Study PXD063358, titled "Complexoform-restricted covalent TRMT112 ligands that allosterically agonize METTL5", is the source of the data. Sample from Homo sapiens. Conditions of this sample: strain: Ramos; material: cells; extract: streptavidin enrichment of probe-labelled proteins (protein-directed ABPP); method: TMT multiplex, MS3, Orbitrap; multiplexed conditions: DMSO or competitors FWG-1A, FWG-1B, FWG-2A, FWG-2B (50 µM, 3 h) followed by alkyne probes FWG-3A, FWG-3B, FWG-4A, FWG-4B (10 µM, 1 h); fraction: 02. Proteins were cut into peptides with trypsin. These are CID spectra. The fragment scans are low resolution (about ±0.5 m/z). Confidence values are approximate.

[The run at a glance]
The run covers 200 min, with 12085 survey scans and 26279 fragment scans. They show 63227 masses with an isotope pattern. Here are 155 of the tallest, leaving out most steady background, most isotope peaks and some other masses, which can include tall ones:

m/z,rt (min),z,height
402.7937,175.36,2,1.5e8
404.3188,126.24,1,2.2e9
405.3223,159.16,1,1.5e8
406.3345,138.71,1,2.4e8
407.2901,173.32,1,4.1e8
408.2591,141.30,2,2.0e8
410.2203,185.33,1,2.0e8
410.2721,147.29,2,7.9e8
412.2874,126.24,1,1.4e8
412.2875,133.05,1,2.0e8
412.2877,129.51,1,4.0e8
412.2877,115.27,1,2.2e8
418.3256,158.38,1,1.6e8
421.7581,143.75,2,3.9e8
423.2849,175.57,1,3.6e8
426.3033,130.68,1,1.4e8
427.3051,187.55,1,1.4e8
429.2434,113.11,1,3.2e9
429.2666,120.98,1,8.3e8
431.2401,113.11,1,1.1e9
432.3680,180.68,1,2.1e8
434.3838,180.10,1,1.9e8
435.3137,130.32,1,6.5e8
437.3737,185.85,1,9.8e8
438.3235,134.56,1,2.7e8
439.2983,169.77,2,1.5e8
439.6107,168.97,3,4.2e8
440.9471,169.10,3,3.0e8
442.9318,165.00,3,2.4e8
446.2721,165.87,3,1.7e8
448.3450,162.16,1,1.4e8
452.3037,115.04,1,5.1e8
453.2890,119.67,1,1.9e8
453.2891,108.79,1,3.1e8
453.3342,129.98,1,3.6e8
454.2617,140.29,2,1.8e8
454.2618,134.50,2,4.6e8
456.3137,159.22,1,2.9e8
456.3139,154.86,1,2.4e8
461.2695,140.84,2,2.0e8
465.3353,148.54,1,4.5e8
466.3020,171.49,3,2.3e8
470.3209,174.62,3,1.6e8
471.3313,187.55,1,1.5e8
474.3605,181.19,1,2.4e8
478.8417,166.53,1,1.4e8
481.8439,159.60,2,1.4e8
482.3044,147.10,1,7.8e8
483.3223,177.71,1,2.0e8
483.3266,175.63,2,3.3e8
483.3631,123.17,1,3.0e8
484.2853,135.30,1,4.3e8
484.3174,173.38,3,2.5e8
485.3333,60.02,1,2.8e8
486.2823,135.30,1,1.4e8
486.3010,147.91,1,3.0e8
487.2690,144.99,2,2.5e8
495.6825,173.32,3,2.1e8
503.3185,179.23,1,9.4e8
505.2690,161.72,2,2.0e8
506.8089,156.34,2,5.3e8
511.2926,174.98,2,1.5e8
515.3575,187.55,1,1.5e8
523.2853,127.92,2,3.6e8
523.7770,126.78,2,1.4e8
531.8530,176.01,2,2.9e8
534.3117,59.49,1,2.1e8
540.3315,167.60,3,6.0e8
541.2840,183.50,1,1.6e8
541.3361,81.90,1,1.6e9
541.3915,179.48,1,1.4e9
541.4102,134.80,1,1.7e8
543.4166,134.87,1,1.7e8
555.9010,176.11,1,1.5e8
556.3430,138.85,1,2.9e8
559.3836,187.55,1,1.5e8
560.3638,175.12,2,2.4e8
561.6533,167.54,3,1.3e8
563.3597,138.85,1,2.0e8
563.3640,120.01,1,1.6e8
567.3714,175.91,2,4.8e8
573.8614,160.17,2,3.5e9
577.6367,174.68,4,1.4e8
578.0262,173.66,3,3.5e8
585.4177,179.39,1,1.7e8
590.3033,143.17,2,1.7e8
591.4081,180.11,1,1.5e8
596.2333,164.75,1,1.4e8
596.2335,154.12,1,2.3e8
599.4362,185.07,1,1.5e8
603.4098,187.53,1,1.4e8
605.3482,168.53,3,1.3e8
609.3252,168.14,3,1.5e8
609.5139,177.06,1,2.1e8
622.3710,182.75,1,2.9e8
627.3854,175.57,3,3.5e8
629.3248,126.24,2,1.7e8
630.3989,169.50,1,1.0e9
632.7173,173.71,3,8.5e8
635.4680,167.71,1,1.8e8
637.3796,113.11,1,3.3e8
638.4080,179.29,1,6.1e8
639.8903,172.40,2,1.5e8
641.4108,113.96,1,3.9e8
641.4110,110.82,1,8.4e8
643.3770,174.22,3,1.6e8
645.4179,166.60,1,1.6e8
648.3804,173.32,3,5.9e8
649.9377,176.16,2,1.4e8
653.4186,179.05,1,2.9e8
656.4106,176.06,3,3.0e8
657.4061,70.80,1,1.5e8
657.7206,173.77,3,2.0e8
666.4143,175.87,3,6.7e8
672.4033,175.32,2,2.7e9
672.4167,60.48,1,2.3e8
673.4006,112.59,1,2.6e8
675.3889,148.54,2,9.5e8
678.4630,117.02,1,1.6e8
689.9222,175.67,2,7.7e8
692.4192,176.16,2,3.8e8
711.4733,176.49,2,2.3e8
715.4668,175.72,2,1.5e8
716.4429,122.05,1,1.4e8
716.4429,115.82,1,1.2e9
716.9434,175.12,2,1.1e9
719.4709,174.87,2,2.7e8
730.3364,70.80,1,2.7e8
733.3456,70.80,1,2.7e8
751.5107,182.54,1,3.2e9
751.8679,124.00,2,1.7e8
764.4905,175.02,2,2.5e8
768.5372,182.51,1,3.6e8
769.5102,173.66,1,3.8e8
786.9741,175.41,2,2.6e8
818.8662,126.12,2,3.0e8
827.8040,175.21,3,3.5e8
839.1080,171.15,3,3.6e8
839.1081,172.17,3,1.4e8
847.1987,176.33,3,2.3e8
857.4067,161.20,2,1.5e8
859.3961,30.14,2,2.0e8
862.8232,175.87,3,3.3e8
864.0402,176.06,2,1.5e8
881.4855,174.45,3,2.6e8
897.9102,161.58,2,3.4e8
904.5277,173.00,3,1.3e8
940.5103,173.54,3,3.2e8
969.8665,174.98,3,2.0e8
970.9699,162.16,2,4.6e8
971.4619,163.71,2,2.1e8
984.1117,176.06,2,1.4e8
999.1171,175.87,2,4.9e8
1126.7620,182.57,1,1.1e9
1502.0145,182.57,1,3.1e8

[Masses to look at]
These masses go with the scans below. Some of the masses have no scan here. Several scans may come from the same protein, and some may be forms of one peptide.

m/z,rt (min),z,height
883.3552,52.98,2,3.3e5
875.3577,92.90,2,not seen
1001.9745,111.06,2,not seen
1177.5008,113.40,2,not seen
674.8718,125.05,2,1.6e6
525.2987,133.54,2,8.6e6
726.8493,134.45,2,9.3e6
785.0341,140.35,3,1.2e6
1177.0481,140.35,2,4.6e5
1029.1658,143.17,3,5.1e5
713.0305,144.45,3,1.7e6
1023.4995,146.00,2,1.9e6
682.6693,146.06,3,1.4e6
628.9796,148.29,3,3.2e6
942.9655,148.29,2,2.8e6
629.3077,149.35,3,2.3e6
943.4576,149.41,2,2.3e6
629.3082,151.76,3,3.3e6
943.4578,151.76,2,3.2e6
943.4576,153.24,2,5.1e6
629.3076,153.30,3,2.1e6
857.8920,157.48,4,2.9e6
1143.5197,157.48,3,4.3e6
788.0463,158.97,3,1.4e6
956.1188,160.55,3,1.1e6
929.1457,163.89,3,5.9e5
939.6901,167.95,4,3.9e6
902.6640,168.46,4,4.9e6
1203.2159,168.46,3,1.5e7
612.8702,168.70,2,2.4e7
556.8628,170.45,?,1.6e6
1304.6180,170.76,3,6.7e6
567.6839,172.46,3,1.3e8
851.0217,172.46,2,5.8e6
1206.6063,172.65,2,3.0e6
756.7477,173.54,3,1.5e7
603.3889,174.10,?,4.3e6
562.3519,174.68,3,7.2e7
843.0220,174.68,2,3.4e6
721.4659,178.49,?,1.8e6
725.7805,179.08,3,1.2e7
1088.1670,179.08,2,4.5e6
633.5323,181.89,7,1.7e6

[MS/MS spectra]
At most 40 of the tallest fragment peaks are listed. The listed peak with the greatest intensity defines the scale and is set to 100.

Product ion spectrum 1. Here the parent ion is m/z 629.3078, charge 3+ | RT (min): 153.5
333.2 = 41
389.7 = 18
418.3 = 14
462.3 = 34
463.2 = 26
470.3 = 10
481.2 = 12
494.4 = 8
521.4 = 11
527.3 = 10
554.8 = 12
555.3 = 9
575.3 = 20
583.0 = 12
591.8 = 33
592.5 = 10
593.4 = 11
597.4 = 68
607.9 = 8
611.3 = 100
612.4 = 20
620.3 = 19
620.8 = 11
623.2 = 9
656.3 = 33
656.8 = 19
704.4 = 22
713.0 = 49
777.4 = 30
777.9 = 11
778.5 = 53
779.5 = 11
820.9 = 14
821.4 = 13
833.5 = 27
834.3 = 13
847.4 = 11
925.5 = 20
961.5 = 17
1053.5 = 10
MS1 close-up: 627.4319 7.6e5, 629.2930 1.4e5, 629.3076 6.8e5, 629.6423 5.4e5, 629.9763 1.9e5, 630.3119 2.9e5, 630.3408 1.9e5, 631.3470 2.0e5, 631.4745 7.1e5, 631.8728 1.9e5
Leading candidate: [+304.2071]-SEQEFQEQ[+0.9840]LESAR (firm)
Peak annotations:
b4: 778.5
b9²⁺: 713.0
y3: 333.2
y4: 462.3
b7²⁺: 591.8
b8²⁺: 656.3
b10²⁺: 777.4
y7: 833.5
y6: 704.4
b5: 925.5
y5: 575.3
y8: 961.5
b11²⁺: 820.9
y7 iso1: 834.3
b7-H2O²⁺: 583.0
y8²⁺: 481.2
y9²⁺: 554.8
b4 iso1: 779.5
b2: 521.4
b6²⁺: 527.3
b6: 1053.5

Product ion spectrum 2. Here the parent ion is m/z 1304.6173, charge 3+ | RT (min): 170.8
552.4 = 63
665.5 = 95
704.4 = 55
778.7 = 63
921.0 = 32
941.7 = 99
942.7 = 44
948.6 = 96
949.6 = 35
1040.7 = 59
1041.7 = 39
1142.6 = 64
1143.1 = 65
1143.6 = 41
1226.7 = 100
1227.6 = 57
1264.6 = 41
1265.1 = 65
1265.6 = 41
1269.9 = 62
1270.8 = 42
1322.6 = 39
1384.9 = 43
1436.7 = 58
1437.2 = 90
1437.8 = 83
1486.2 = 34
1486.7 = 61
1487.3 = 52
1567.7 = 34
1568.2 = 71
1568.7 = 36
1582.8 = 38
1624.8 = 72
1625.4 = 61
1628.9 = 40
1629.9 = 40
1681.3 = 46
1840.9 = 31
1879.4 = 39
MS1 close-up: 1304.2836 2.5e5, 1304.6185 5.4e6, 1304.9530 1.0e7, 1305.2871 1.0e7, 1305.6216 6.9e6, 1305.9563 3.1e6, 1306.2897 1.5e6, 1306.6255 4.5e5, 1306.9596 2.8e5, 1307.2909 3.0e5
Leading candidate: [+304.2071]-RQDEDYDEQVEESLQDEDDNDVYILTK[+304.2071] (firm)
Peak annotations:
b7: 1226.7
y5: 941.7
b5: 948.6
y3: 665.5
b16²⁺: 1142.6
y4: 778.7
y2: 552.4
y8: 1269.9
y6: 1040.7
b21²⁺: 1436.7
b7 iso1: 1227.6
b3: 704.4
y5 iso1: 942.7
y9: 1384.9
y8 iso1: 1270.8
b18²⁺: 1264.6
y11: 1628.9
y11 iso1: 1629.9
y6 iso1: 1041.7
b10: 1582.8
b5 iso1: 949.6
b22²⁺: 1486.2
b23²⁺: 1567.7
b12²⁺: 921.0
b12: 1840.9

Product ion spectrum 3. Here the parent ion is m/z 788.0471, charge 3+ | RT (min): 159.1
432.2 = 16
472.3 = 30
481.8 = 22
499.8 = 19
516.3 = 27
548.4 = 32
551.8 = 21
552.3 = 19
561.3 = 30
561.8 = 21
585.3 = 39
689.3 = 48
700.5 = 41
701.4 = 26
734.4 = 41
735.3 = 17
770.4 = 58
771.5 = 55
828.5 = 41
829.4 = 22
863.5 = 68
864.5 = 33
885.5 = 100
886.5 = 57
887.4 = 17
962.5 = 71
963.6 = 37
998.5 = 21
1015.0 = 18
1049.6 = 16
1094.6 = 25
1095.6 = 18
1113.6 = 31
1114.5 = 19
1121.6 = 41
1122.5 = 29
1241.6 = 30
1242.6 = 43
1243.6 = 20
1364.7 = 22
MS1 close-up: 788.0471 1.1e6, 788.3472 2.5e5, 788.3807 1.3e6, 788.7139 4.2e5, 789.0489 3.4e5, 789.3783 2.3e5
Leading candidate: [+304.2071]-AATGEEVSAEDLGGADLHC[+57.0215]R (firm)
Peak annotations:
y8: 885.5
b7: 962.5
b6: 863.5
y8 iso1: 886.5
y6: 771.5
y11: 1242.6
y5: 700.5
y7: 828.5
b5: 734.4
y4: 585.3
b7 iso1: 963.6
b6 iso1: 864.5
b3: 548.4
y10: 1113.6
y3: 472.3
b19²⁺: 1094.6
y7 iso1: 829.4
b7²⁺: 481.8
b11: 1364.7
y9: 998.5
y11 iso1: 1243.6
y9²⁺: 499.8
y10 iso1: 1114.5
b5 iso1: 735.3
b6²⁺: 432.2
b8: 1049.6

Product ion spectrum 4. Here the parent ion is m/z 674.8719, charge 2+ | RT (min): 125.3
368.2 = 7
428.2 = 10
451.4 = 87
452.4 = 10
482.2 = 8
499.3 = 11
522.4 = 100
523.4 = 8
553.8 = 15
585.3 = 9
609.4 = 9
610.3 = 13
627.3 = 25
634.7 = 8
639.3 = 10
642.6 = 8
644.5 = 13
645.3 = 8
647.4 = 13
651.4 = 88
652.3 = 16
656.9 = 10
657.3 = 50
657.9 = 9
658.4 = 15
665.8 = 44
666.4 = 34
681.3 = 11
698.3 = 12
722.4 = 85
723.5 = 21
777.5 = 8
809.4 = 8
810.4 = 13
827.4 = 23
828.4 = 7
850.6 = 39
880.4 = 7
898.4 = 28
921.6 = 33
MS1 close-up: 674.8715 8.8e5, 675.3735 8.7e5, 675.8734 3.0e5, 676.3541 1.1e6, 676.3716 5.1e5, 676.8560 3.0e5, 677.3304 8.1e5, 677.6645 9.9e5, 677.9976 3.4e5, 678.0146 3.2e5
Leading candidate: LEGQAQAEAK[+304.2071] (firm)
Peak annotations:
y2: 522.4
y3: 651.4
y1: 451.4
y4: 722.4
precursor-H2O²⁺: 665.8
y5: 850.6
y6: 921.6
b9: 898.4
b6: 627.3
b8: 827.4
y4 iso1: 723.5
y3 iso1: 652.3
y8²⁺: 553.8
b6-NH3: 610.3
b8-NH3: 810.4
b7: 698.3
b7-NH3: 681.3
b5: 499.3
b4: 428.2
y1 iso1: 452.4
b6-H2O: 609.4
b8-H2O: 809.4
b5-NH3: 482.2
y2 iso1: 523.4
b8 iso1: 828.4
b9-H2O: 880.4

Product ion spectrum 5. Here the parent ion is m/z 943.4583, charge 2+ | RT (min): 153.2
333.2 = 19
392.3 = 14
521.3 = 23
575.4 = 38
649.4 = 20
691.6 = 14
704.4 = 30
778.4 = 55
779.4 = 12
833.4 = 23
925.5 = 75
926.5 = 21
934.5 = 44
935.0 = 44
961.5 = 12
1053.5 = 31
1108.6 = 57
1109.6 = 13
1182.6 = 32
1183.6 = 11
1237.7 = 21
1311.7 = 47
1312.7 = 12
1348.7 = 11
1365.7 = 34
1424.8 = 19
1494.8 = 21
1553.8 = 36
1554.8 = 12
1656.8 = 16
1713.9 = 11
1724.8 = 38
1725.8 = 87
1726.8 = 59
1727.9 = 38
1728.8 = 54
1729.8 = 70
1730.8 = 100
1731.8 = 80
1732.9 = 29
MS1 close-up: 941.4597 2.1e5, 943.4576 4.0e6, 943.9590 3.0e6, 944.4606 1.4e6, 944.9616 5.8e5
Same neutral mass as scan 1, in a different charge state and at about the same time. Shared peaks include that scan's b4, b5, b6, y3, y5, y6, y7 and y8.
Leading candidate: [+304.2071]-SEQEFQEQ[+0.9840]LESAR (firm)
Peak annotations:
b5: 925.5
y9: 1108.6
b4: 778.4
b8: 1311.7
precursor-H2O²⁺: 934.5
y5: 575.4
b10: 1553.8
y11: 1365.7
b7: 1182.6
b6: 1053.5
y6: 704.4
b2: 521.3
y7: 833.4
b5 iso1: 926.5
y12: 1494.8
y10: 1237.7
b3: 649.4
b9: 1424.8
y3: 333.2
b1: 392.3
y9 iso1: 1109.6
b10 iso1: 1554.8
y8: 961.5
b8 iso1: 1312.7
b4 iso1: 779.4
b7 iso1: 1183.6
y11-NH3: 1348.7

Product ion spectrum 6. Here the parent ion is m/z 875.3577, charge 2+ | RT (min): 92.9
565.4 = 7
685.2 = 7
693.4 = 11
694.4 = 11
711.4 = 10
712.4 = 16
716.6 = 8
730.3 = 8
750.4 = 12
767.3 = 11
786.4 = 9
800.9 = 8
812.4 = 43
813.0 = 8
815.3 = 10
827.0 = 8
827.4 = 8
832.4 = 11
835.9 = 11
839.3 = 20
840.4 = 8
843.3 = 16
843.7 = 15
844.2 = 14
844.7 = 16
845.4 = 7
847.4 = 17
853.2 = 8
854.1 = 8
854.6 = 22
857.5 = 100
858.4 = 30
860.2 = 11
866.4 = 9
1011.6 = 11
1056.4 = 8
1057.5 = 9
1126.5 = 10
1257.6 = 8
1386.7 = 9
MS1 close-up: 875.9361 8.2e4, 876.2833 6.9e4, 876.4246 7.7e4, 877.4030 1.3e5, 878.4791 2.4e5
Leading candidate: [+304.2071]-TQTDFNDMEDDD (good)
Peak annotations:
b4: 750.4
b6: 1011.6
b7: 1126.5
b9: 1386.7
precursor-H2O²⁺: 866.4
b8: 1257.6
y7: 853.2

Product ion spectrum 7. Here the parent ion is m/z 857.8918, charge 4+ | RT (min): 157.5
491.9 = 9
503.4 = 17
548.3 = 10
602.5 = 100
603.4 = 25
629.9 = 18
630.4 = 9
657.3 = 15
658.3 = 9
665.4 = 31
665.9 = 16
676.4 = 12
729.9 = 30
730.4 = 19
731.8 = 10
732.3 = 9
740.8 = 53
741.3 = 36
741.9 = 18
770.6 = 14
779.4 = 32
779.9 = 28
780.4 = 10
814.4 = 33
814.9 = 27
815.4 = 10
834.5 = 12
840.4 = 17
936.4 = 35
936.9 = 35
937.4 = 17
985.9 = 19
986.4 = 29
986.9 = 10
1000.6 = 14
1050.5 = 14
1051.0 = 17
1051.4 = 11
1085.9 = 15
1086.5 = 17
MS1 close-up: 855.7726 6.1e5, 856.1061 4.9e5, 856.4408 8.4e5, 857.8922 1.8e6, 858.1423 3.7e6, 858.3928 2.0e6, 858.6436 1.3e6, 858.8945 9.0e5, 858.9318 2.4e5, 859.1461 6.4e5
Leading candidate: [+304.2071]-VVVPATEEEAEVDEFPTDGEM[+15.9949]SAQEEDR (good)
Peak annotations:
b3: 602.5
y13²⁺: 740.8
y16²⁺: 936.4
y14²⁺: 814.4
b12²⁺: 779.4
b10²⁺: 665.4
b3 iso1: 603.4
y17²⁺: 985.9
b2: 503.4
y19²⁺: 1085.9
b5: 770.6
y18²⁺: 1050.5
b7: 1000.6
y7: 834.5
y5: 676.4
y4: 548.3

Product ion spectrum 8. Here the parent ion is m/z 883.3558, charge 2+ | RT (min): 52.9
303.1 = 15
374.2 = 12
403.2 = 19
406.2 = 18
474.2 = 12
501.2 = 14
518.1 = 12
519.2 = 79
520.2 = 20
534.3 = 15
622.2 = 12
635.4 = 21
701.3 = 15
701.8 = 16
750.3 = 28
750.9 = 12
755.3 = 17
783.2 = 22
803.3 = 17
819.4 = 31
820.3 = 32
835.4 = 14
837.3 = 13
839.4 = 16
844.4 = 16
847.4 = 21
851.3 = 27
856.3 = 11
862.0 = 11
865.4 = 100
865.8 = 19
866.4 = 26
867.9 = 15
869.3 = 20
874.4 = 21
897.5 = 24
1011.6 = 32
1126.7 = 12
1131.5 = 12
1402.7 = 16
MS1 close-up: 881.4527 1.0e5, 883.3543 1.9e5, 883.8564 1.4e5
Relative to scan 6, the neutral mass is about 16.00 Da heavier. Shared peaks include that scan's b4, b6 and b7. Shifted by that mass: scan 6's b9 to 1402.7, y7 to 869.3.
Leading candidate: [+304.2071]-TQTDFNDM[+15.9949]EDDD (firm)
Peak annotations:
b6: 1011.6
b4: 750.3
y7-H2O: 851.3
b5: 897.5
precursor-H2O²⁺: 874.4
b3: 635.4
y7: 869.3
b1: 406.2
y6: 755.3
b9: 1402.7
b2: 534.3
y5-H2O: 622.2
y9: 1131.5
b7: 1126.7

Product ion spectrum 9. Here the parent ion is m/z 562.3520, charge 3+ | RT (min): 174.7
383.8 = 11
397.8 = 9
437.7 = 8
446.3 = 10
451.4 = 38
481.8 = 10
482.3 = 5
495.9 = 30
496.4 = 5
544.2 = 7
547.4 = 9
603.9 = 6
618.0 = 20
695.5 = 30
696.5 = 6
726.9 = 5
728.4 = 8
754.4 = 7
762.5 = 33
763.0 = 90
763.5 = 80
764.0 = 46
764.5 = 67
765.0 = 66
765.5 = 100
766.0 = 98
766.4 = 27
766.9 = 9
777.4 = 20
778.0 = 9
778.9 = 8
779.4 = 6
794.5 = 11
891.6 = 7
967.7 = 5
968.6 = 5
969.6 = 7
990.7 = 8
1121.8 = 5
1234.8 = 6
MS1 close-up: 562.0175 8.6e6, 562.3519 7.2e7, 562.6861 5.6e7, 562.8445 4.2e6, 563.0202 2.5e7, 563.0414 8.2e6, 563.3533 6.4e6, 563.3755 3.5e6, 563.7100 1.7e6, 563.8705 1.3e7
Leading candidate: [+304.2071]-RIGYPVMIK[+304.2071] (firm)
Peak annotations:
y1: 451.4
b6²⁺: 495.9
y3: 695.5
b8²⁺: 618.0
y4-NH3 or b4-NH3: 777.4
y4 or b4: 794.5
b5²⁺ or y5²⁺: 446.3
y4²⁺ or b4²⁺: 397.8
y2-NH3: 547.4
b6: 990.7
y3 iso1: 696.5
b8: 1234.8
y8-H2O²⁺: 603.9
b7: 1121.8

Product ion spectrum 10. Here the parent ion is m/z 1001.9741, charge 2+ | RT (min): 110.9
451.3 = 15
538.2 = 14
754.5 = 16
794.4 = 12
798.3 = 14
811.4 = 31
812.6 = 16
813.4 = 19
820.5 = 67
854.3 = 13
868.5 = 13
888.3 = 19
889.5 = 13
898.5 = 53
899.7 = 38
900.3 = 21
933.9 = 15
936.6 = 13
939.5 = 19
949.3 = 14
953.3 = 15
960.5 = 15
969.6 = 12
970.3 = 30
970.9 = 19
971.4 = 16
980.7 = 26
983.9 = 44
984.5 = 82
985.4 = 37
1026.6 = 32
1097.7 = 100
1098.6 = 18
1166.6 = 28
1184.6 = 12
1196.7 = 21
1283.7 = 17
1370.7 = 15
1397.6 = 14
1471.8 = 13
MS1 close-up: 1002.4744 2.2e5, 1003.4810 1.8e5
Leading candidate: SNNSETSSVAQSGSESK[+304.2071] (firm)
Peak annotations:
y8: 1097.7
y6: 898.5
y6 iso1: 899.7
y7: 1026.6
y5: 811.4
y9: 1196.7
b9-H2O: 888.3
y8 iso1: 1098.6
y10: 1283.7
y4: 754.5
y5 iso1: 812.6
y11: 1370.7
y1: 451.3
b10-NH3: 960.5
y2: 538.2
b9-H2O iso1: 889.5
y12: 1471.8
y5-NH3: 794.4

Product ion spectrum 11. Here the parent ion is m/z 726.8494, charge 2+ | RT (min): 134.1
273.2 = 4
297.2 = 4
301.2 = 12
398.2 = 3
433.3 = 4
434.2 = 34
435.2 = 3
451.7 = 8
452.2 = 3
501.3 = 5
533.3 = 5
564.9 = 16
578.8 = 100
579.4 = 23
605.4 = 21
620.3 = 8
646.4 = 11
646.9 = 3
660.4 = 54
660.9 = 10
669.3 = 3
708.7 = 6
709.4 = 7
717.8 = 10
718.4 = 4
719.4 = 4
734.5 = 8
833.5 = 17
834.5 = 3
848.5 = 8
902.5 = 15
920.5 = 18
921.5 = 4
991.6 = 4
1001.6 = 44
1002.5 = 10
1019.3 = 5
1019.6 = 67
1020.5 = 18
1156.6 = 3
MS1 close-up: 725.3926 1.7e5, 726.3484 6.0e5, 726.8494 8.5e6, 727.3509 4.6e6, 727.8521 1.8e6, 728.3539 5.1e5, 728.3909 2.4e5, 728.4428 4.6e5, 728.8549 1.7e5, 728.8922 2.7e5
Leading candidate: [+304.2071]-QGDEVSVHYD (firm)
Peak annotations:
b8²⁺: 578.8
b7: 1019.6
b9²⁺: 660.4
b7-H2O: 1001.6
y3: 434.2
b3: 605.4
b6: 920.5
y9: 1020.5
b5: 833.5
b6-H2O: 902.5
precursor-H2O²⁺: 717.8
y7: 848.5
y5: 620.3
b4: 734.5
y4: 533.3
b1: 433.3
y6: 719.4
a7: 991.6
b6 iso1: 921.5
y2: 297.2
y3 iso1: 435.2
b8: 1156.6
b5 iso1: 834.5

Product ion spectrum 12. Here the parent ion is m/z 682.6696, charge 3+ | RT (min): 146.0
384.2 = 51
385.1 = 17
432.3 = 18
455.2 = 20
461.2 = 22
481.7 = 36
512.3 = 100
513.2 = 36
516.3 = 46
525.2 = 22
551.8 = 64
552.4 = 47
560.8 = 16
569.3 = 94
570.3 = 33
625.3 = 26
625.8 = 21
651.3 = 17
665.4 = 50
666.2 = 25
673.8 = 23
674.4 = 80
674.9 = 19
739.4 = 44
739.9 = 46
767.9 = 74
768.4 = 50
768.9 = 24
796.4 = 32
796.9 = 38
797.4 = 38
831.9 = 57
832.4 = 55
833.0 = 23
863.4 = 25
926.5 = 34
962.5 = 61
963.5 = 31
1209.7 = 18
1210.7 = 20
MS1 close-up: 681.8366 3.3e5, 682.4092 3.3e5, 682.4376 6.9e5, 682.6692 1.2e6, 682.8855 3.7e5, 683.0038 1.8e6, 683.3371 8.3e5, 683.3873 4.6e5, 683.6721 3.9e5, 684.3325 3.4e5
Relative to scan 3, the neutral mass is about 316.13 Da lighter. Shared peaks include that scan's b6, b6²⁺ and b7. Shifted by that mass: that scan's y5 to 384.2 (y3 here), y6 to 455.2 (y4 here), y7 to 512.3 (y5 here), y8 to 569.3 (y6 here), y10 to 797.4 (y8 here).
Leading candidate: [+304.2071]-AATGEEVSAEDLGGADLH (good)
Peak annotations:
y5: 512.3
y6: 569.3
b13²⁺: 767.9
b9-H2O²⁺: 551.8
b7: 962.5
b15²⁺: 831.9
y3: 384.2
b12²⁺: 739.9
y8: 797.4
y5 iso1: 513.2
y9: 926.5
y6 iso1: 570.3
b14²⁺: 796.4
b7 iso1: 963.5
b10²⁺: 625.3
b6: 863.4
b11-H2O²⁺: 673.8
y4: 455.2
b6²⁺: 432.3
y3 iso1: 385.1
b9²⁺: 560.8

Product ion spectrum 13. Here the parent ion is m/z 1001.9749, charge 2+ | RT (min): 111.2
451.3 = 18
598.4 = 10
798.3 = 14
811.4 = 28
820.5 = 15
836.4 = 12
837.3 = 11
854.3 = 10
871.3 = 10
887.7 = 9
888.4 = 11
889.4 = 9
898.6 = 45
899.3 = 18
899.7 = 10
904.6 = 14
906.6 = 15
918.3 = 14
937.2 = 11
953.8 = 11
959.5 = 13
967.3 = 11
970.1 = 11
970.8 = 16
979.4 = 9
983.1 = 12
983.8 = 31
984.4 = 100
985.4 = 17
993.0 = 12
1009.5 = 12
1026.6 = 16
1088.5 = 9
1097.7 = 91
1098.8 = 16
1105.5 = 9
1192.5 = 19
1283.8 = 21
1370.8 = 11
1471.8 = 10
The same precursor as scan 10 and at about the same time. Recurring here: that scan's y1, y5, y6, y7, y8, y10, y11 and y12.
Leading candidate: SNNSETSSVAQSGSESK[+304.2071] (firm)
Peak annotations:
y8: 1097.7
y6: 898.6
y5: 811.4
y10: 1283.8
b12: 1192.5
y1: 451.3
y7: 1026.6
y8 iso1: 1098.8
b9: 906.6
b10-H2O: 959.5
precursor-H2O²⁺: 993.0
y11: 1370.8
b9-H2O: 888.4
y12: 1471.8
b11: 1105.5
b11-NH3: 1088.5

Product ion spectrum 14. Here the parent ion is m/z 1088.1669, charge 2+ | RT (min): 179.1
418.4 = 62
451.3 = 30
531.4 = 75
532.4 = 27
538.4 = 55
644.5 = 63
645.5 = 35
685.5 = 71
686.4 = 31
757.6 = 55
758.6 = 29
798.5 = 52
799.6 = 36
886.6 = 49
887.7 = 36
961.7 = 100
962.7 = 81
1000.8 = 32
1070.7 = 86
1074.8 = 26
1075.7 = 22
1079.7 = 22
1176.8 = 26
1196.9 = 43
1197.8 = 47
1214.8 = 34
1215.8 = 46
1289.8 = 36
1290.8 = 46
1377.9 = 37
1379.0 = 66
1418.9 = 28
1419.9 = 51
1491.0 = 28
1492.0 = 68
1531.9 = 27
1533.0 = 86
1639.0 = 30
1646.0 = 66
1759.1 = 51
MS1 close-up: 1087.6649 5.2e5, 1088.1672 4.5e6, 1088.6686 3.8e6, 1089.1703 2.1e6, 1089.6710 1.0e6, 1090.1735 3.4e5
Leading candidate: [+304.2071]-LIILENTIYLFSK[+304.2071] (firm)
Peak annotations:
y5: 961.7
b2: 531.4
y3: 685.5
b3: 644.5
b1: 418.4
y2: 538.4
b4: 757.6
y4: 798.5
b5: 886.6
b8-NH3: 1197.8
b8-H2O: 1196.9
b9: 1377.9
y8: 1289.8
b3 iso1: 645.5
b8: 1214.8
b6: 1000.8
y3 iso1: 686.4
y1: 451.3
b4 iso1: 758.6
b10: 1491.0
y9: 1418.9
y10: 1531.9
b2 iso1: 532.4
y6: 1074.8
y6 iso1: 1075.7

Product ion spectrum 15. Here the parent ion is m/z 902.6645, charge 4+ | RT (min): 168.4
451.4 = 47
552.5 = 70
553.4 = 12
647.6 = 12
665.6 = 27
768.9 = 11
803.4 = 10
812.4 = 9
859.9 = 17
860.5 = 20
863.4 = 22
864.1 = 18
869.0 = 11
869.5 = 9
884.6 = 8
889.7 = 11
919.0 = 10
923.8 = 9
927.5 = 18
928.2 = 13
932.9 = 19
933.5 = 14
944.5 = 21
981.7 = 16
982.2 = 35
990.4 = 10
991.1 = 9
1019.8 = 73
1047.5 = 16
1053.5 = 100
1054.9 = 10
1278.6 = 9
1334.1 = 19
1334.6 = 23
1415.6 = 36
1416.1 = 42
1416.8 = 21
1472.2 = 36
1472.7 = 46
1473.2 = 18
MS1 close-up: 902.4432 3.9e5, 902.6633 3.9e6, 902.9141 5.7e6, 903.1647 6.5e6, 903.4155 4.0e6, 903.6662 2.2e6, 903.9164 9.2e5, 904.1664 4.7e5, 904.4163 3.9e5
Compared with scan 2, this peptide measures about 304.20 Da lighter. Recurring here: that scan's y2 and y3. Shifted by that mass, divided by the ion's charge: scan 2's b10 to 1278.6, b12²⁺ to 768.9, b16²⁺ to 990.4, b22²⁺ to 1334.1, b23²⁺ to 1415.6.
Leading candidate: RQDEDYDEQVEESLQDEDDNDVYILTK[+304.2071] (good)
Peak annotations:
y2: 552.5
y1: 451.4
b24²⁺: 1472.2
b23²⁺: 1415.6
y3: 665.6
b22²⁺: 1334.1
b15²⁺: 932.9
y13-H2O²⁺: 927.5
b14-H2O²⁺: 859.9
b16-H2O²⁺: 981.7
y3-H2O: 647.6
y2 iso1: 553.4
b14²⁺: 869.0
b12²⁺: 768.9
b16²⁺: 990.4
b17²⁺: 1054.9
b13-H2O²⁺: 803.4
b13²⁺: 812.4
b10: 1278.6

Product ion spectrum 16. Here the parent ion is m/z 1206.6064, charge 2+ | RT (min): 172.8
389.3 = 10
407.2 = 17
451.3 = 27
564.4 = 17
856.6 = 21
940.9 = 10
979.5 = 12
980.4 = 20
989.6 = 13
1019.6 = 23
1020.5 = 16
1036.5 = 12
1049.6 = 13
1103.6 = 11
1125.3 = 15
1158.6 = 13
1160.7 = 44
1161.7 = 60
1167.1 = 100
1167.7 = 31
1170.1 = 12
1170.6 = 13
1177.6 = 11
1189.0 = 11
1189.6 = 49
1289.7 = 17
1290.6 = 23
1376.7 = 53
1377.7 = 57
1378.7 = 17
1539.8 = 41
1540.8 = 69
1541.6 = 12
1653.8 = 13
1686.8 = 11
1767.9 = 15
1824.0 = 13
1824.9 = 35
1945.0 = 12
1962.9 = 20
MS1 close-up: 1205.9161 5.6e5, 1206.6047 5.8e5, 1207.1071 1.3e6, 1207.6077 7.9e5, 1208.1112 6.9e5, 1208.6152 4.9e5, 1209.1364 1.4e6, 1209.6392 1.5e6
Leading candidate: TFQVLGNLYSEGDC[+57.0215]TYLK[+304.2071] (good)
Peak annotations:
y9 iso1: 1377.7
y9: 1376.7
y7: 1160.7
y10: 1539.8
y1: 451.3
b9-NH3: 1019.6
b8-NH3: 856.6
y2: 564.4
y8: 1289.7
b9-NH3 iso1: 1020.5
y13: 1824.0
b9: 1036.5
y6: 1103.6

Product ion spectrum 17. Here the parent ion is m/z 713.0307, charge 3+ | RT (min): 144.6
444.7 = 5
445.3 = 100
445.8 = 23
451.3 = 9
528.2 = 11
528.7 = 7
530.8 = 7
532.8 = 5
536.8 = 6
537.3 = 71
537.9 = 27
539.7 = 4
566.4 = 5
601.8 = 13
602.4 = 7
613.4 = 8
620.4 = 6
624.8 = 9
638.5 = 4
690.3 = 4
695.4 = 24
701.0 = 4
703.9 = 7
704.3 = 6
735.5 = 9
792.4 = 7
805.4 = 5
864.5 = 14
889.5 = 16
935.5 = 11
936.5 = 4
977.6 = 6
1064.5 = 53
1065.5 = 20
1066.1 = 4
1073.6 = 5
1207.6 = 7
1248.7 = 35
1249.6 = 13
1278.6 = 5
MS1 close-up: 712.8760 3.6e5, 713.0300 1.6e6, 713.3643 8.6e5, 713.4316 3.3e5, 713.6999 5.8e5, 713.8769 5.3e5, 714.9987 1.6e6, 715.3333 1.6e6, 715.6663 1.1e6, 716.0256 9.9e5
Leading candidate: [+304.2071]-GLDDTEEPSPPEDK[+304.2071] (firm)
Peak annotations:
y5²⁺: 445.3
y7²⁺: 537.3
b7: 1064.5
b9: 1248.7
y3: 695.4
b7 iso1: 1065.5
y5: 889.5
b9 iso1: 1249.6
y8²⁺: 601.8
b6: 935.5
y7-H2O²⁺: 528.2
y1: 451.3
b9²⁺: 624.8
y4: 792.4
b7²⁺: 532.8
y2: 566.4
y7: 1073.6
b6 iso1: 936.5

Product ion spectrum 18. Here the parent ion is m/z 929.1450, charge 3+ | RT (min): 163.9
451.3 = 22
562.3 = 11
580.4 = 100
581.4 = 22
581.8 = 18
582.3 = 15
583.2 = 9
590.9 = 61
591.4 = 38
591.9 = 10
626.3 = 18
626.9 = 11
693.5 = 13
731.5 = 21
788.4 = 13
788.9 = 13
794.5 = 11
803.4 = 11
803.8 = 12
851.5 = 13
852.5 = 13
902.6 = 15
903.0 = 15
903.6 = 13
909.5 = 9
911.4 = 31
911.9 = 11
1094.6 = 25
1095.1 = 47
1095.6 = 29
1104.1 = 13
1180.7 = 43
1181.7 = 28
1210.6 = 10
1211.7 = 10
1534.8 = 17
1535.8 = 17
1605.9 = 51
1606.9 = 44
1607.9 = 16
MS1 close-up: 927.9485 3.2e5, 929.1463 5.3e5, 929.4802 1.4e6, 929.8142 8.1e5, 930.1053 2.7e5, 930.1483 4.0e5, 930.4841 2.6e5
Leading candidate: YLSSVSSQETQGGPLAPMTGTIEK[+304.2071] (firm)
Peak annotations:
y2: 580.4
y8²⁺: 590.9
b16: 1605.9
b16 iso1: 1606.9
y8: 1180.7
y8 iso1: 1181.7
b22-H2O²⁺: 1094.6
y2 iso1: 581.4
y1: 451.3
y11²⁺: 731.5
b15: 1534.8
b15 iso1: 1535.8
y15²⁺: 903.0
b8: 852.5
y13²⁺: 788.4
y5: 851.5
y3: 693.5
b16²⁺: 803.8
y2-H2O: 562.3
y4: 794.5
b11: 1210.6

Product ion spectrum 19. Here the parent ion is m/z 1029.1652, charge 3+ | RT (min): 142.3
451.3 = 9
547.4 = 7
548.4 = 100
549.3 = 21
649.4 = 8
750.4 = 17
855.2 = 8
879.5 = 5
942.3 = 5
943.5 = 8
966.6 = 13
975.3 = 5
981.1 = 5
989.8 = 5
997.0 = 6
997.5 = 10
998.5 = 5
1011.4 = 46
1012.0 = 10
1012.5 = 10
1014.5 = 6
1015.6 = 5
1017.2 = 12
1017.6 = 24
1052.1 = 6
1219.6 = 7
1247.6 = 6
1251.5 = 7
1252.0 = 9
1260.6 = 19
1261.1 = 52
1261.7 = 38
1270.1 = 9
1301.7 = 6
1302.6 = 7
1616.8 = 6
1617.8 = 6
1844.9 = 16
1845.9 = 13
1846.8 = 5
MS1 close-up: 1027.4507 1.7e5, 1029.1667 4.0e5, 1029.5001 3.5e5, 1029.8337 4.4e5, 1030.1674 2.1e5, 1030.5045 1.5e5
Leading candidate: TDVIQGDDVADATSEVEVSSTSETTPK[+304.2071] (good)
Peak annotations:
y2: 548.4
y2 iso1: 549.3
b25-H2O²⁺: 1260.6
y4: 750.4
b18: 1844.9
y6 or b19²⁺: 966.6
b18 iso1: 1845.9
b10-NH3: 997.5
y1: 451.3
y3: 649.4
b10: 1014.5
b16: 1616.8
b16 iso1: 1617.8
b13: 1301.7
y5: 879.5
b10 iso1: 1015.6
b10-NH3 iso1: 998.5

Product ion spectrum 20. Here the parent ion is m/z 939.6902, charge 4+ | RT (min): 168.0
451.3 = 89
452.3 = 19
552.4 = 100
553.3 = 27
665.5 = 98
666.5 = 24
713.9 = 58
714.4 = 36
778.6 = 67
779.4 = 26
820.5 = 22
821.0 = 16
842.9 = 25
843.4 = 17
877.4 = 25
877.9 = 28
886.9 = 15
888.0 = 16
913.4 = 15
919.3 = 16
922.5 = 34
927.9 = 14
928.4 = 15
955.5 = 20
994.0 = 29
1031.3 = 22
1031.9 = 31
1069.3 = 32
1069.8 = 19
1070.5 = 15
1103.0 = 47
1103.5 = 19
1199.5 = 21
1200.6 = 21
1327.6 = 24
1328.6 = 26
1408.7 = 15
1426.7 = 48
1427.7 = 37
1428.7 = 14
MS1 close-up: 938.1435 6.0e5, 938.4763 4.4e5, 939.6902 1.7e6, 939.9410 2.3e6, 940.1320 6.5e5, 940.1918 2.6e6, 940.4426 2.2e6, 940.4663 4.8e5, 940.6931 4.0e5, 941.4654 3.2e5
Compared with scan 15, this peptide measures about 148.10 Da heavier. The peaks in common include scan 15's y1, y2 and y3. Moved by the same mass, divided by the ion's charge: that scan's b10 to 1426.7 (b9 here), b12²⁺ to 842.9 (b11²⁺ here).
Leading candidate: [+304.2071]-QDEDYDEQVEESLQDEDDNDVYILTK[+304.2071] (good)
Peak annotations:
y2: 552.4
y3: 665.5
y1: 451.3
y4: 778.6
b9²⁺: 713.9
b9: 1426.7
b9 iso1: 1427.7
y2 iso1: 553.3
b11²⁺: 842.9
b8: 1327.6
y3 iso1: 666.5
b7: 1199.5
b5: 955.5
y1 iso1: 452.3

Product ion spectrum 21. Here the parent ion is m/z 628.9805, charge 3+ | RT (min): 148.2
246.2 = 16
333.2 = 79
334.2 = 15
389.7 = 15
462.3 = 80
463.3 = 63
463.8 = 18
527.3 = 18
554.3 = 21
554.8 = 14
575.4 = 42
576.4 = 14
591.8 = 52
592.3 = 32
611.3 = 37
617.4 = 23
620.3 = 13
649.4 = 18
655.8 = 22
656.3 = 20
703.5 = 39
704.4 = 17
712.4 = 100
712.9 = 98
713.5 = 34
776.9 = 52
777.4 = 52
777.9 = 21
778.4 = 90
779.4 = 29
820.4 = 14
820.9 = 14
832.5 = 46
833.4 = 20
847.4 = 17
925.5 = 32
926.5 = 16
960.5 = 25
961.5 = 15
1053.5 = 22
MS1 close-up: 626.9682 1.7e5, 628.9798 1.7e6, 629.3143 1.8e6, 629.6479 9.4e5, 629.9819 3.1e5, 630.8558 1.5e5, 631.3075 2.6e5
Relative to scan 1, this peptide measures about 0.98 Da lighter. Recurring here: scan 1's b6, b6²⁺, b7²⁺, b11²⁺, y3, y4, y5 and y9²⁺.
Leading candidate: [+304.2071]-SEQEFQEQLESAR (firm)
Peak annotations:
b9²⁺: 712.4
b4: 778.4
y4: 462.3
y3: 333.2
b7²⁺: 591.8
b10²⁺: 776.9
y7: 832.5
y5: 575.4
y6: 703.5
b5: 925.5
b4 iso1: 779.4
y8: 960.5
b6: 1053.5
b8²⁺: 655.8
y9²⁺: 554.3
y7 iso1: 833.4
b3: 649.4
b6²⁺: 527.3
y6 iso1: 704.4
y2: 246.2
b5 iso1: 926.5
b4²⁺: 389.7
y8 iso1: 961.5
b11²⁺: 820.9
y5 iso1: 576.4

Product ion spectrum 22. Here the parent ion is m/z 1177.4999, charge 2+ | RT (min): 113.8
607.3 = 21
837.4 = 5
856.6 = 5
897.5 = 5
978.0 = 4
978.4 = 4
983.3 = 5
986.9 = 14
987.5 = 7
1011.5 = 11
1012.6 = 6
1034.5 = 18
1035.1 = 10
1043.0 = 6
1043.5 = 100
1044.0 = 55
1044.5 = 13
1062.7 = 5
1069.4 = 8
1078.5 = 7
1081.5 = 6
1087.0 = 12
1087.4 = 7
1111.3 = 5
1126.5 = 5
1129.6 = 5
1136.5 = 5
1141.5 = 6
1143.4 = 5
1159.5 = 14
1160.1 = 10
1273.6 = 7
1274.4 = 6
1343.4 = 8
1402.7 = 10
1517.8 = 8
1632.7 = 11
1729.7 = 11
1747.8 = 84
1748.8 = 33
Relative to scan 8, the neutral mass is about 588.29 Da heavier. The peaks in common include scan 8's b5, b6, b7 and b9. Shifted by that mass: that scan's y6 to 1343.4 (y11 here).
Leading candidate: [+304.2071]-TQTDFNDM[+15.9949]EDDDPQISY (firm)
Peak annotations:
b12: 1747.8
b12 iso1: 1748.8
y5: 607.3
b11: 1632.7
b6: 1011.5
b12-H2O: 1729.7
b9: 1402.7
y11: 1343.4
b10: 1517.8
b8: 1273.6
y9: 1081.5
b6 iso1: 1012.6
b7: 1126.5
y7: 837.4
b5: 897.5

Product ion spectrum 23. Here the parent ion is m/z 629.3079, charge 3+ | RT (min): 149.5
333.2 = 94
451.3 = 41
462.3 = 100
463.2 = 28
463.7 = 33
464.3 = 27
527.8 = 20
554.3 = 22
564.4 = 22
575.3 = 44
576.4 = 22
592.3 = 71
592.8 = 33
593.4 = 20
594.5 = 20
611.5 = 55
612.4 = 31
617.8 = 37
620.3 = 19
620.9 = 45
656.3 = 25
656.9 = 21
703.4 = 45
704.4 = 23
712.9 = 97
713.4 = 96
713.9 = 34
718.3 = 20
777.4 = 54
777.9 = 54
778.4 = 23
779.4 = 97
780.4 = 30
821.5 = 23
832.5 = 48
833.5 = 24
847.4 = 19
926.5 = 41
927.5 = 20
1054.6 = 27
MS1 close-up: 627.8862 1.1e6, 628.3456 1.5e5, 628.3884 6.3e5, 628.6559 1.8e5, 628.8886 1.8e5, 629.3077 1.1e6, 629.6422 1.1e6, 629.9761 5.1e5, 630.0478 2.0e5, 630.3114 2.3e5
The same precursor as scan 1, but 4 min earlier. A modification may sit on another residue here, which would move the fragments between the two sites. Shared peaks include scan 1's b7²⁺, b8²⁺, b9²⁺, b10²⁺, y3, y4, y5 and y9²⁺.
Leading candidate: [+304.2071]-SEQ[+0.9840]EFQEQLESAR (good)
Peak annotations:
y4: 462.3
b9²⁺: 712.9
b4: 779.4
y3: 333.2
b7²⁺: 592.3
b10²⁺: 777.4
y7: 832.5
y6: 703.4
y5: 575.3
b5: 926.5
b4 iso1: 780.4
y4 iso1: 463.2
b6: 1054.6
b8²⁺: 656.3
y7 iso1: 833.5
y6 iso1: 704.4
y5 iso1: 576.4
y9²⁺: 554.3
b5 iso1: 927.5
b6²⁺: 527.8
b12-H2O²⁺: 847.4

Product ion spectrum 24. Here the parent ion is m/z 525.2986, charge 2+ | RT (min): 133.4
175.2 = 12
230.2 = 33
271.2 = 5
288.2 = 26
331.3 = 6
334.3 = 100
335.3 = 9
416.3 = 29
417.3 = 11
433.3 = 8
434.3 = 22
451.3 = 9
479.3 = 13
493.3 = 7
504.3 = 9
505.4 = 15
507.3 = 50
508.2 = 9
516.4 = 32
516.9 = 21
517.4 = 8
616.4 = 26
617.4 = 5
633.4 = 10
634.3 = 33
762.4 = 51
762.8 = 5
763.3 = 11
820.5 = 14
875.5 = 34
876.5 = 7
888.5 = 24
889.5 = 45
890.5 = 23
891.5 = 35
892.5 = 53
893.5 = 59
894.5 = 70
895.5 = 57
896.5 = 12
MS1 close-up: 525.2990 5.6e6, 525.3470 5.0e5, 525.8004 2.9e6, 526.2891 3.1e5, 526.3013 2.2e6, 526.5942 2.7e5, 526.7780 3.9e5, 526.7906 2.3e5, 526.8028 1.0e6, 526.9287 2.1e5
Leading candidate: [+304.2071]-EAEGALR (fair)
Peak annotations:
b5: 762.4
b6: 875.5
b3: 634.3
precursor-H2O²⁺: 516.4
y4: 416.3
y2: 288.2
y6: 616.4
b1: 434.3
b2: 505.4
y1: 175.2
b6 iso1: 876.5
y6 iso1: 617.4
y2-NH3: 271.2

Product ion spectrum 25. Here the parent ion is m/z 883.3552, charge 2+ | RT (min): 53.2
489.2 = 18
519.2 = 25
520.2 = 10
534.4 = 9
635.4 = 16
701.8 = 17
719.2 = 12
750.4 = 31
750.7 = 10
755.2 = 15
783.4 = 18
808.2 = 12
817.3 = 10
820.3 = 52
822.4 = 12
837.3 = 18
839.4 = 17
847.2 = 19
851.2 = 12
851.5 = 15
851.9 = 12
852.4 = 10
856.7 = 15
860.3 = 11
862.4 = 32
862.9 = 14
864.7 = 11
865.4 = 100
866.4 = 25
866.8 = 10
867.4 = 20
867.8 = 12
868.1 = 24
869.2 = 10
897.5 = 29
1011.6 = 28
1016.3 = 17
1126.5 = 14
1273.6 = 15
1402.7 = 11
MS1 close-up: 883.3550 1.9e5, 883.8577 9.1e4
Same precursor as scan 8 and at about the same time. Recurring here: scan 8's b2, b3, b4, b5, b6, b7, b9 and y6.
Leading candidate: [+304.2071]-TQTDFNDM[+15.9949]EDDD (firm)
Peak annotations:
b4: 750.4
b5: 897.5
b6: 1011.6
y8: 1016.3
b3: 635.4
y6: 755.2
b8: 1273.6
b7: 1126.5
b9: 1402.7
b2: 534.4

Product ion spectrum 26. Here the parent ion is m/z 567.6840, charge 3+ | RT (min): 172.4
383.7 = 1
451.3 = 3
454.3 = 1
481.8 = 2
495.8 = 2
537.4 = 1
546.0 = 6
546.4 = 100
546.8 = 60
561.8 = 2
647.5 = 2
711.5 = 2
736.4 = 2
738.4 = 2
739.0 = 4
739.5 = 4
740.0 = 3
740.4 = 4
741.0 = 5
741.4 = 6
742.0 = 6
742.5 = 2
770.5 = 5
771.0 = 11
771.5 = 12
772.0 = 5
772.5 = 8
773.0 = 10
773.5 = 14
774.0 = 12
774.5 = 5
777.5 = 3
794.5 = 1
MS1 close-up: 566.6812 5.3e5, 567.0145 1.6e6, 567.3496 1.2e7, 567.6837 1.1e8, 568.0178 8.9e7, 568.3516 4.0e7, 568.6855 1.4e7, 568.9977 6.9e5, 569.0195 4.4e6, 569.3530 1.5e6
Leading candidate: [+304.2071]-RIGYPVM[+15.9949]IK[+304.2071] (good)
Peak annotations:
a2 or y2-H2O: 546.4
y1: 451.3
b6²⁺: 495.8
b4: 794.5

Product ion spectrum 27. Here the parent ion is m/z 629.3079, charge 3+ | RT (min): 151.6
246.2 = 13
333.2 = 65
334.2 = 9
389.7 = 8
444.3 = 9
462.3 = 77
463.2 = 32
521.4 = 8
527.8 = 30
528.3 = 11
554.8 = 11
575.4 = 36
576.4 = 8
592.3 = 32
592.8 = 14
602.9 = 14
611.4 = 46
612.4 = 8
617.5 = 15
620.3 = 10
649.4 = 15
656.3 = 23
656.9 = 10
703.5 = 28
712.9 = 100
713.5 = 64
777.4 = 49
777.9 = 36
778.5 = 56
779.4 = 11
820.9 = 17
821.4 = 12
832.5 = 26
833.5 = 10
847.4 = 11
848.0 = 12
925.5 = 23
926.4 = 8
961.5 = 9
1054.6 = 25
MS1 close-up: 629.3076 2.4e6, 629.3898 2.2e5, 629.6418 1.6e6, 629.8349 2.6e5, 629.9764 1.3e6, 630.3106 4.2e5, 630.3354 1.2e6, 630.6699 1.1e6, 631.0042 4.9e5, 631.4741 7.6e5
The same precursor as scan 23, but 2 min later. A modification may sit on another residue here, which would move the fragments between the two sites. Shared peaks include that scan's b9²⁺, b10²⁺, y3, y4, y5, y6, y7 and y9²⁺.
Leading candidate: [+304.2071]-SEQEFQ[+0.9840]EQLESAR (firm)
Peak annotations:
b9²⁺: 712.9
y4: 462.3
y3: 333.2
b4: 778.5
b10²⁺: 777.4
y5: 575.4
y4 iso1: 463.2
b7²⁺: 592.3
b6²⁺: 527.8
y6: 703.5
y7: 832.5
b6: 1054.6
b8²⁺: 656.3
b5: 925.5
b11²⁺: 820.9
b3: 649.4
y2: 246.2
y9²⁺: 554.8
b4 iso1: 779.4
y7 iso1: 833.5
y8: 961.5
y4-H2O: 444.3
b2: 521.4
b4²⁺: 389.7
y5 iso1: 576.4
b5 iso1: 926.4

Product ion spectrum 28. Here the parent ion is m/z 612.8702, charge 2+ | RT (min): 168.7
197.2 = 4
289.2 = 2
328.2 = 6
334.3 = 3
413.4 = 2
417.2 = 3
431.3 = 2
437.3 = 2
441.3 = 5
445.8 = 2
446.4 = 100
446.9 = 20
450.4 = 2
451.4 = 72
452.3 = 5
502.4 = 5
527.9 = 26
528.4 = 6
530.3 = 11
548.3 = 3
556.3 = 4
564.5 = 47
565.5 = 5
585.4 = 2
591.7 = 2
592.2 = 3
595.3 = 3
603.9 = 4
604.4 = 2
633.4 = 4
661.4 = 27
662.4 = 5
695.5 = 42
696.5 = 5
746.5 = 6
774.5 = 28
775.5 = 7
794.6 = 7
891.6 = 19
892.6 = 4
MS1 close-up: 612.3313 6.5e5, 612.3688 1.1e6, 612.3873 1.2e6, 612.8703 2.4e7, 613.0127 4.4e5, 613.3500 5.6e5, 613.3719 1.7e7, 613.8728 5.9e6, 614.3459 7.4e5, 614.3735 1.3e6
Relative to scan 9, the neutral mass is about 460.31 Da lighter. Shared peaks include that scan's y1 and y3. Shifted by that mass: scan 9's b6 to 530.3 (b5 here), b7 to 661.4 (b6 here), b8 to 774.5 (b7 here).
Leading candidate: IGYPVMIK[+304.2071] (firm)
Peak annotations:
y5²⁺: 446.4
y1: 451.4
y2: 564.5
y3: 695.5
b7: 774.5
b6: 661.4
y6²⁺: 527.9
y5: 891.6
b5: 530.3
y4: 794.6
b7 iso1: 775.5
a7: 746.5
y2 iso1: 565.5
y3 iso1: 696.5
b6 iso1: 662.4
y1 iso1: 452.3
a5: 502.4
y5 iso1: 892.6
y7²⁺: 556.3
a6: 633.4
precursor-H2O²⁺: 603.9
b3: 334.3
b4-H2O: 413.4
b4: 431.3

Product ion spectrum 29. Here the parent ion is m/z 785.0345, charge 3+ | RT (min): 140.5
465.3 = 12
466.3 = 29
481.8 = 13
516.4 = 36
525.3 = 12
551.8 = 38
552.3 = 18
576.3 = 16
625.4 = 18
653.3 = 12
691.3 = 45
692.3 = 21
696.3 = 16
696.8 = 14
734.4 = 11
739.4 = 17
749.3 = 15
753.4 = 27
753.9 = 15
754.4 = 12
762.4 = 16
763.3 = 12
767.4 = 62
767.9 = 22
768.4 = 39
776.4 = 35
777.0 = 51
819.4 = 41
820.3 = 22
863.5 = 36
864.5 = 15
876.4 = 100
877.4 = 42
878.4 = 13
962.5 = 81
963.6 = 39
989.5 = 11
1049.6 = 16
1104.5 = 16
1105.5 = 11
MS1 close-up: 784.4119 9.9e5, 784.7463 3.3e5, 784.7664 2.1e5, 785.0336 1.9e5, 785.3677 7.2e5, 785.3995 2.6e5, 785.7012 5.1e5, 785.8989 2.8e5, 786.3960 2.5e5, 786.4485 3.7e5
Compared with scan 3, this peptide measures about 9.04 Da lighter. The peaks in common include that scan's b5, b6, b7 and b8. Moved by the same mass: scan 3's y4 to 576.3, y5 to 691.3, y6 to 762.4, y7 to 819.4, y8 to 876.4.
Leading candidate: [+304.2071]-AATGEEVSAEDLGGADLHC[+47.9847]R (good)
Peak annotations:
y8: 876.4
b7: 962.5
y5: 691.3
y8 iso1: 877.4
y7: 819.4
b7 iso1: 963.6
b6: 863.5
b13²⁺: 767.9
y7 iso1: 820.3
y5 iso1: 692.3
b10²⁺: 625.4
b12²⁺: 739.4
y6: 762.4
y10: 1104.5
y13²⁺: 696.3
y4: 576.3
b8: 1049.6
b6 iso1: 864.5
y12²⁺: 653.3
y9: 989.5
b5: 734.4
y10 iso1: 1105.5

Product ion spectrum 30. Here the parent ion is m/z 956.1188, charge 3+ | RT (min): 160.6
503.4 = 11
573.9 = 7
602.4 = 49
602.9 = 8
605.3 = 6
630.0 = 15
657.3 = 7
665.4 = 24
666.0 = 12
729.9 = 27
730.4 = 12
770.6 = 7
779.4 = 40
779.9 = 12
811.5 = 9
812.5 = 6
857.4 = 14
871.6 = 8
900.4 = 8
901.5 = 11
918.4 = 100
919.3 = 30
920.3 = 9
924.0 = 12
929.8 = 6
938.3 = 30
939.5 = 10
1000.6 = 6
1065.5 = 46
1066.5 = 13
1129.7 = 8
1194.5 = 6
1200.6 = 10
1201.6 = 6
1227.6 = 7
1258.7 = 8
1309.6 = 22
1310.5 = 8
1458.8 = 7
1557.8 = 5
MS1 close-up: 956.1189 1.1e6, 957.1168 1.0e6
Leading candidate: [+304.2071]-VVVPATEEEAEVDEFPTDGEEDR (firm)
Peak annotations:
y8: 918.4
b3: 602.4
y9: 1065.5
b12²⁺: 779.4
y8 iso1: 919.3
b11²⁺: 729.9
b10²⁺: 665.4
y11: 1309.6
b9²⁺: 630.0
y9 iso1: 1066.5
b2: 503.4
b14²⁺: 901.5
b6: 871.6
y11 iso1: 1310.5
y8-H2O: 900.4
b8: 1129.7
b9: 1258.7
b5: 770.6
b11: 1458.8
b7: 1000.6
y5: 605.3
y10: 1194.5
b12: 1557.8

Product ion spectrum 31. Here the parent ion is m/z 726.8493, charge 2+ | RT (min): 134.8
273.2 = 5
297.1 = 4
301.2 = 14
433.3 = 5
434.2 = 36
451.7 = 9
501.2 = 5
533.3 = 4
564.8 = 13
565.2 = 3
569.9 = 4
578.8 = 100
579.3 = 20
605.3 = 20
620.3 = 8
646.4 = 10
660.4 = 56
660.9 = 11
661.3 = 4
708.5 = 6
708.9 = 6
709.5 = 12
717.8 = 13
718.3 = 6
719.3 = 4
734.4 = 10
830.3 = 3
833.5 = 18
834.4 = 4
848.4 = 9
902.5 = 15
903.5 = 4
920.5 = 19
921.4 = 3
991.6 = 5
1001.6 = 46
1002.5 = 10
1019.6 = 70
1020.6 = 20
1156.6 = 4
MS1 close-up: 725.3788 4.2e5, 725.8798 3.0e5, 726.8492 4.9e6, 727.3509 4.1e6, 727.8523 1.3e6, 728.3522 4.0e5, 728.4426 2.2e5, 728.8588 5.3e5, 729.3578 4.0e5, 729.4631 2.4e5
The same precursor as scan 11. Recurring here: scan 11's b8, b8²⁺, b9²⁺, y2, y3, y4, y5 and y7.
Leading candidate: [+304.2071]-QGDEVSVHYD (firm)
Peak annotations:
b8²⁺: 578.8
b7: 1019.6
b9²⁺: 660.4
b7-H2O: 1001.6
y3: 434.2
b3: 605.3
b6: 920.5
b5: 833.5
b6-H2O: 902.5
precursor-H2O²⁺: 717.8
b4: 734.4
y7: 848.4
y5: 620.3
a7: 991.6
b1: 433.3
y2: 297.1
b5 iso1: 834.4
y4: 533.3
b8: 1156.6
b6 iso1: 921.4
y7-H2O: 830.3

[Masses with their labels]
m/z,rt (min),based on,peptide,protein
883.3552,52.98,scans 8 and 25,[+304.2071]-TQTDFNDM[+15.9949]EDDD,IPO5
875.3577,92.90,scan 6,[+304.2071]-TQTDFNDMEDDD,IPO5
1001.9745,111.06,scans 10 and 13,SNNSETSSVAQSGSESK[+304.2071],RANBP2 (or a close relative)
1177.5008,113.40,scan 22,[+304.2071]-TQTDFNDM[+15.9949]EDDDPQISY,IPO5
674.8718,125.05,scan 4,LEGQAQAEAK[+304.2071],PES1
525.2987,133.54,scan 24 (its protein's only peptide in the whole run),[+304.2071]-EAEGALR (uncertain),"PLEKHD1, if the peptide is right (rests on one peptide)"
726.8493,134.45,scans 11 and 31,[+304.2071]-QGDEVSVHYD,MCCC1
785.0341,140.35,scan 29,[+304.2071]-AATGEEVSAEDLGGADLHC[+47.9847]R,MCCC2
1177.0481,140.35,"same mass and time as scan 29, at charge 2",[+304.2071]-AATGEEVSAEDLGGADLHC[+47.9847]R,MCCC2
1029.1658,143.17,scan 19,TDVIQGDDVADATSEVEVSSTSETTPK[+304.2071],RANBP2
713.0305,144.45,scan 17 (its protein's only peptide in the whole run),[+304.2071]-GLDDTEEPSPPEDK[+304.2071],PRKD3 (rests on one peptide)
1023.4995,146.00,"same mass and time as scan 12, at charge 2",[+304.2071]-AATGEEVSAEDLGGADLH,MCCC2
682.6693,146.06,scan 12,[+304.2071]-AATGEEVSAEDLGGADLH,MCCC2
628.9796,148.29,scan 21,[+304.2071]-SEQEFQEQLESAR,MCCC1
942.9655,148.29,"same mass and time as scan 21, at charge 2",[+304.2071]-SEQEFQEQLESAR,MCCC1
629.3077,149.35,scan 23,[+304.2071]-SEQ[+0.9840]EFQEQLESAR,MCCC1
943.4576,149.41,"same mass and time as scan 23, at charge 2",[+304.2071]-SEQ[+0.9840]EFQEQLESAR,MCCC1
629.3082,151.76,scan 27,[+304.2071]-SEQEFQ[+0.9840]EQLESAR,MCCC1
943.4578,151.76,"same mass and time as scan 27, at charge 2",[+304.2071]-SEQEFQ[+0.9840]EQLESAR,MCCC1
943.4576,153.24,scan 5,[+304.2071]-SEQEFQEQ[+0.9840]LESAR,MCCC1
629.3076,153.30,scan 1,[+304.2071]-SEQEFQEQ[+0.9840]LESAR,MCCC1
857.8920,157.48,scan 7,[+304.2071]-VVVPATEEEAEVDEFPTDGEM[+15.9949]SAQEEDR,PES1
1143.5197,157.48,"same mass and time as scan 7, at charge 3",[+304.2071]-VVVPATEEEAEVDEFPTDGEM[+15.9949]SAQEEDR,PES1
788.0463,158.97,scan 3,[+304.2071]-AATGEEVSAEDLGGADLHC[+57.0215]R,MCCC2
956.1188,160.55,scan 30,[+304.2071]-VVVPATEEEAEVDEFPTDGEEDR,a variant or close relative of PES1
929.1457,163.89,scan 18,YLSSVSSQETQGGPLAPMTGTIEK[+304.2071],MCCC1
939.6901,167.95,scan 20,[+304.2071]-QDEDYDEQVEESLQDEDDNDVYILTK[+304.2071],IPO5
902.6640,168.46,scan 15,RQDEDYDEQVEESLQDEDDNDVYILTK[+304.2071],IPO5
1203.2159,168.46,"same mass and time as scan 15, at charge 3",RQDEDYDEQVEESLQDEDDNDVYILTK[+304.2071],IPO5
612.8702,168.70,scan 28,IGYPVMIK[+304.2071],MCCC1 (or a close relative)
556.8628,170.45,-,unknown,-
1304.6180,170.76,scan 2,[+304.2071]-RQDEDYDEQVEESLQDEDDNDVYILTK[+304.2071],IPO5
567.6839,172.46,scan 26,[+304.2071]-RIGYPVM[+15.9949]IK[+304.2071],MCCC1
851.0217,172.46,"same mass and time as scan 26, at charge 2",[+304.2071]-RIGYPVM[+15.9949]IK[+304.2071],MCCC1
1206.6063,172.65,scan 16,TFQVLGNLYSEGDC[+57.0215]TYLK[+304.2071],MCCC1
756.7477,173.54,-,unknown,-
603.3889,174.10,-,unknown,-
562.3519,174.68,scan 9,[+304.2071]-RIGYPVMIK[+304.2071],MCCC1
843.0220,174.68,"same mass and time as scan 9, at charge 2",[+304.2071]-RIGYPVMIK[+304.2071],MCCC1
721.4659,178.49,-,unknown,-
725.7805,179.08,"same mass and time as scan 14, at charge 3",[+304.2071]-LIILENTIYLFSK[+304.2071],MCCC1
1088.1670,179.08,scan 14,[+304.2071]-LIILENTIYLFSK[+304.2071],MCCC1
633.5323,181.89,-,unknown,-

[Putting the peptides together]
- Scans 1, 5, 9, 11, 14, 16, 18, 21, 23, 26, 27, 28 and 31: 7 peptides of Methylcrotonoyl-CoA carboxylase subunit alpha, mitochondrial (MCCC1, Q96RQ3). These scans cover residues 197-205, 220-232, 422-431, 582-599, 611-623 and 636-659 of its 725 residues. 1 of the peptides could also come from a close relative.
- Scans 2, 6, 8, 15, 20, 22 and 25: 4 peptides of Importin-5 (IPO5, O00410). These scans cover residues 587-603 and 815-841 of its 1097 residues.
- Scans 3, 12 and 29: 2 peptides of Methylcrotonoyl-CoA carboxylase beta chain, mitochondrial (MCCC2, Q9HCC0). These scans cover residues 249-268 of its 563 residues.
- Scans 4, 7 and 30: 3 peptides of Pescadillo homolog (PES1, O00541) or of its close relatives.
- Scans 10, 13 and 19: 2 peptides of E3 SUMO-protein ligase RanBP2 (RANBP2, P49792). These scans cover residues 2480-2506 and 2555-2571 of its 3224 residues. 1 of the peptides could also come from a close relative.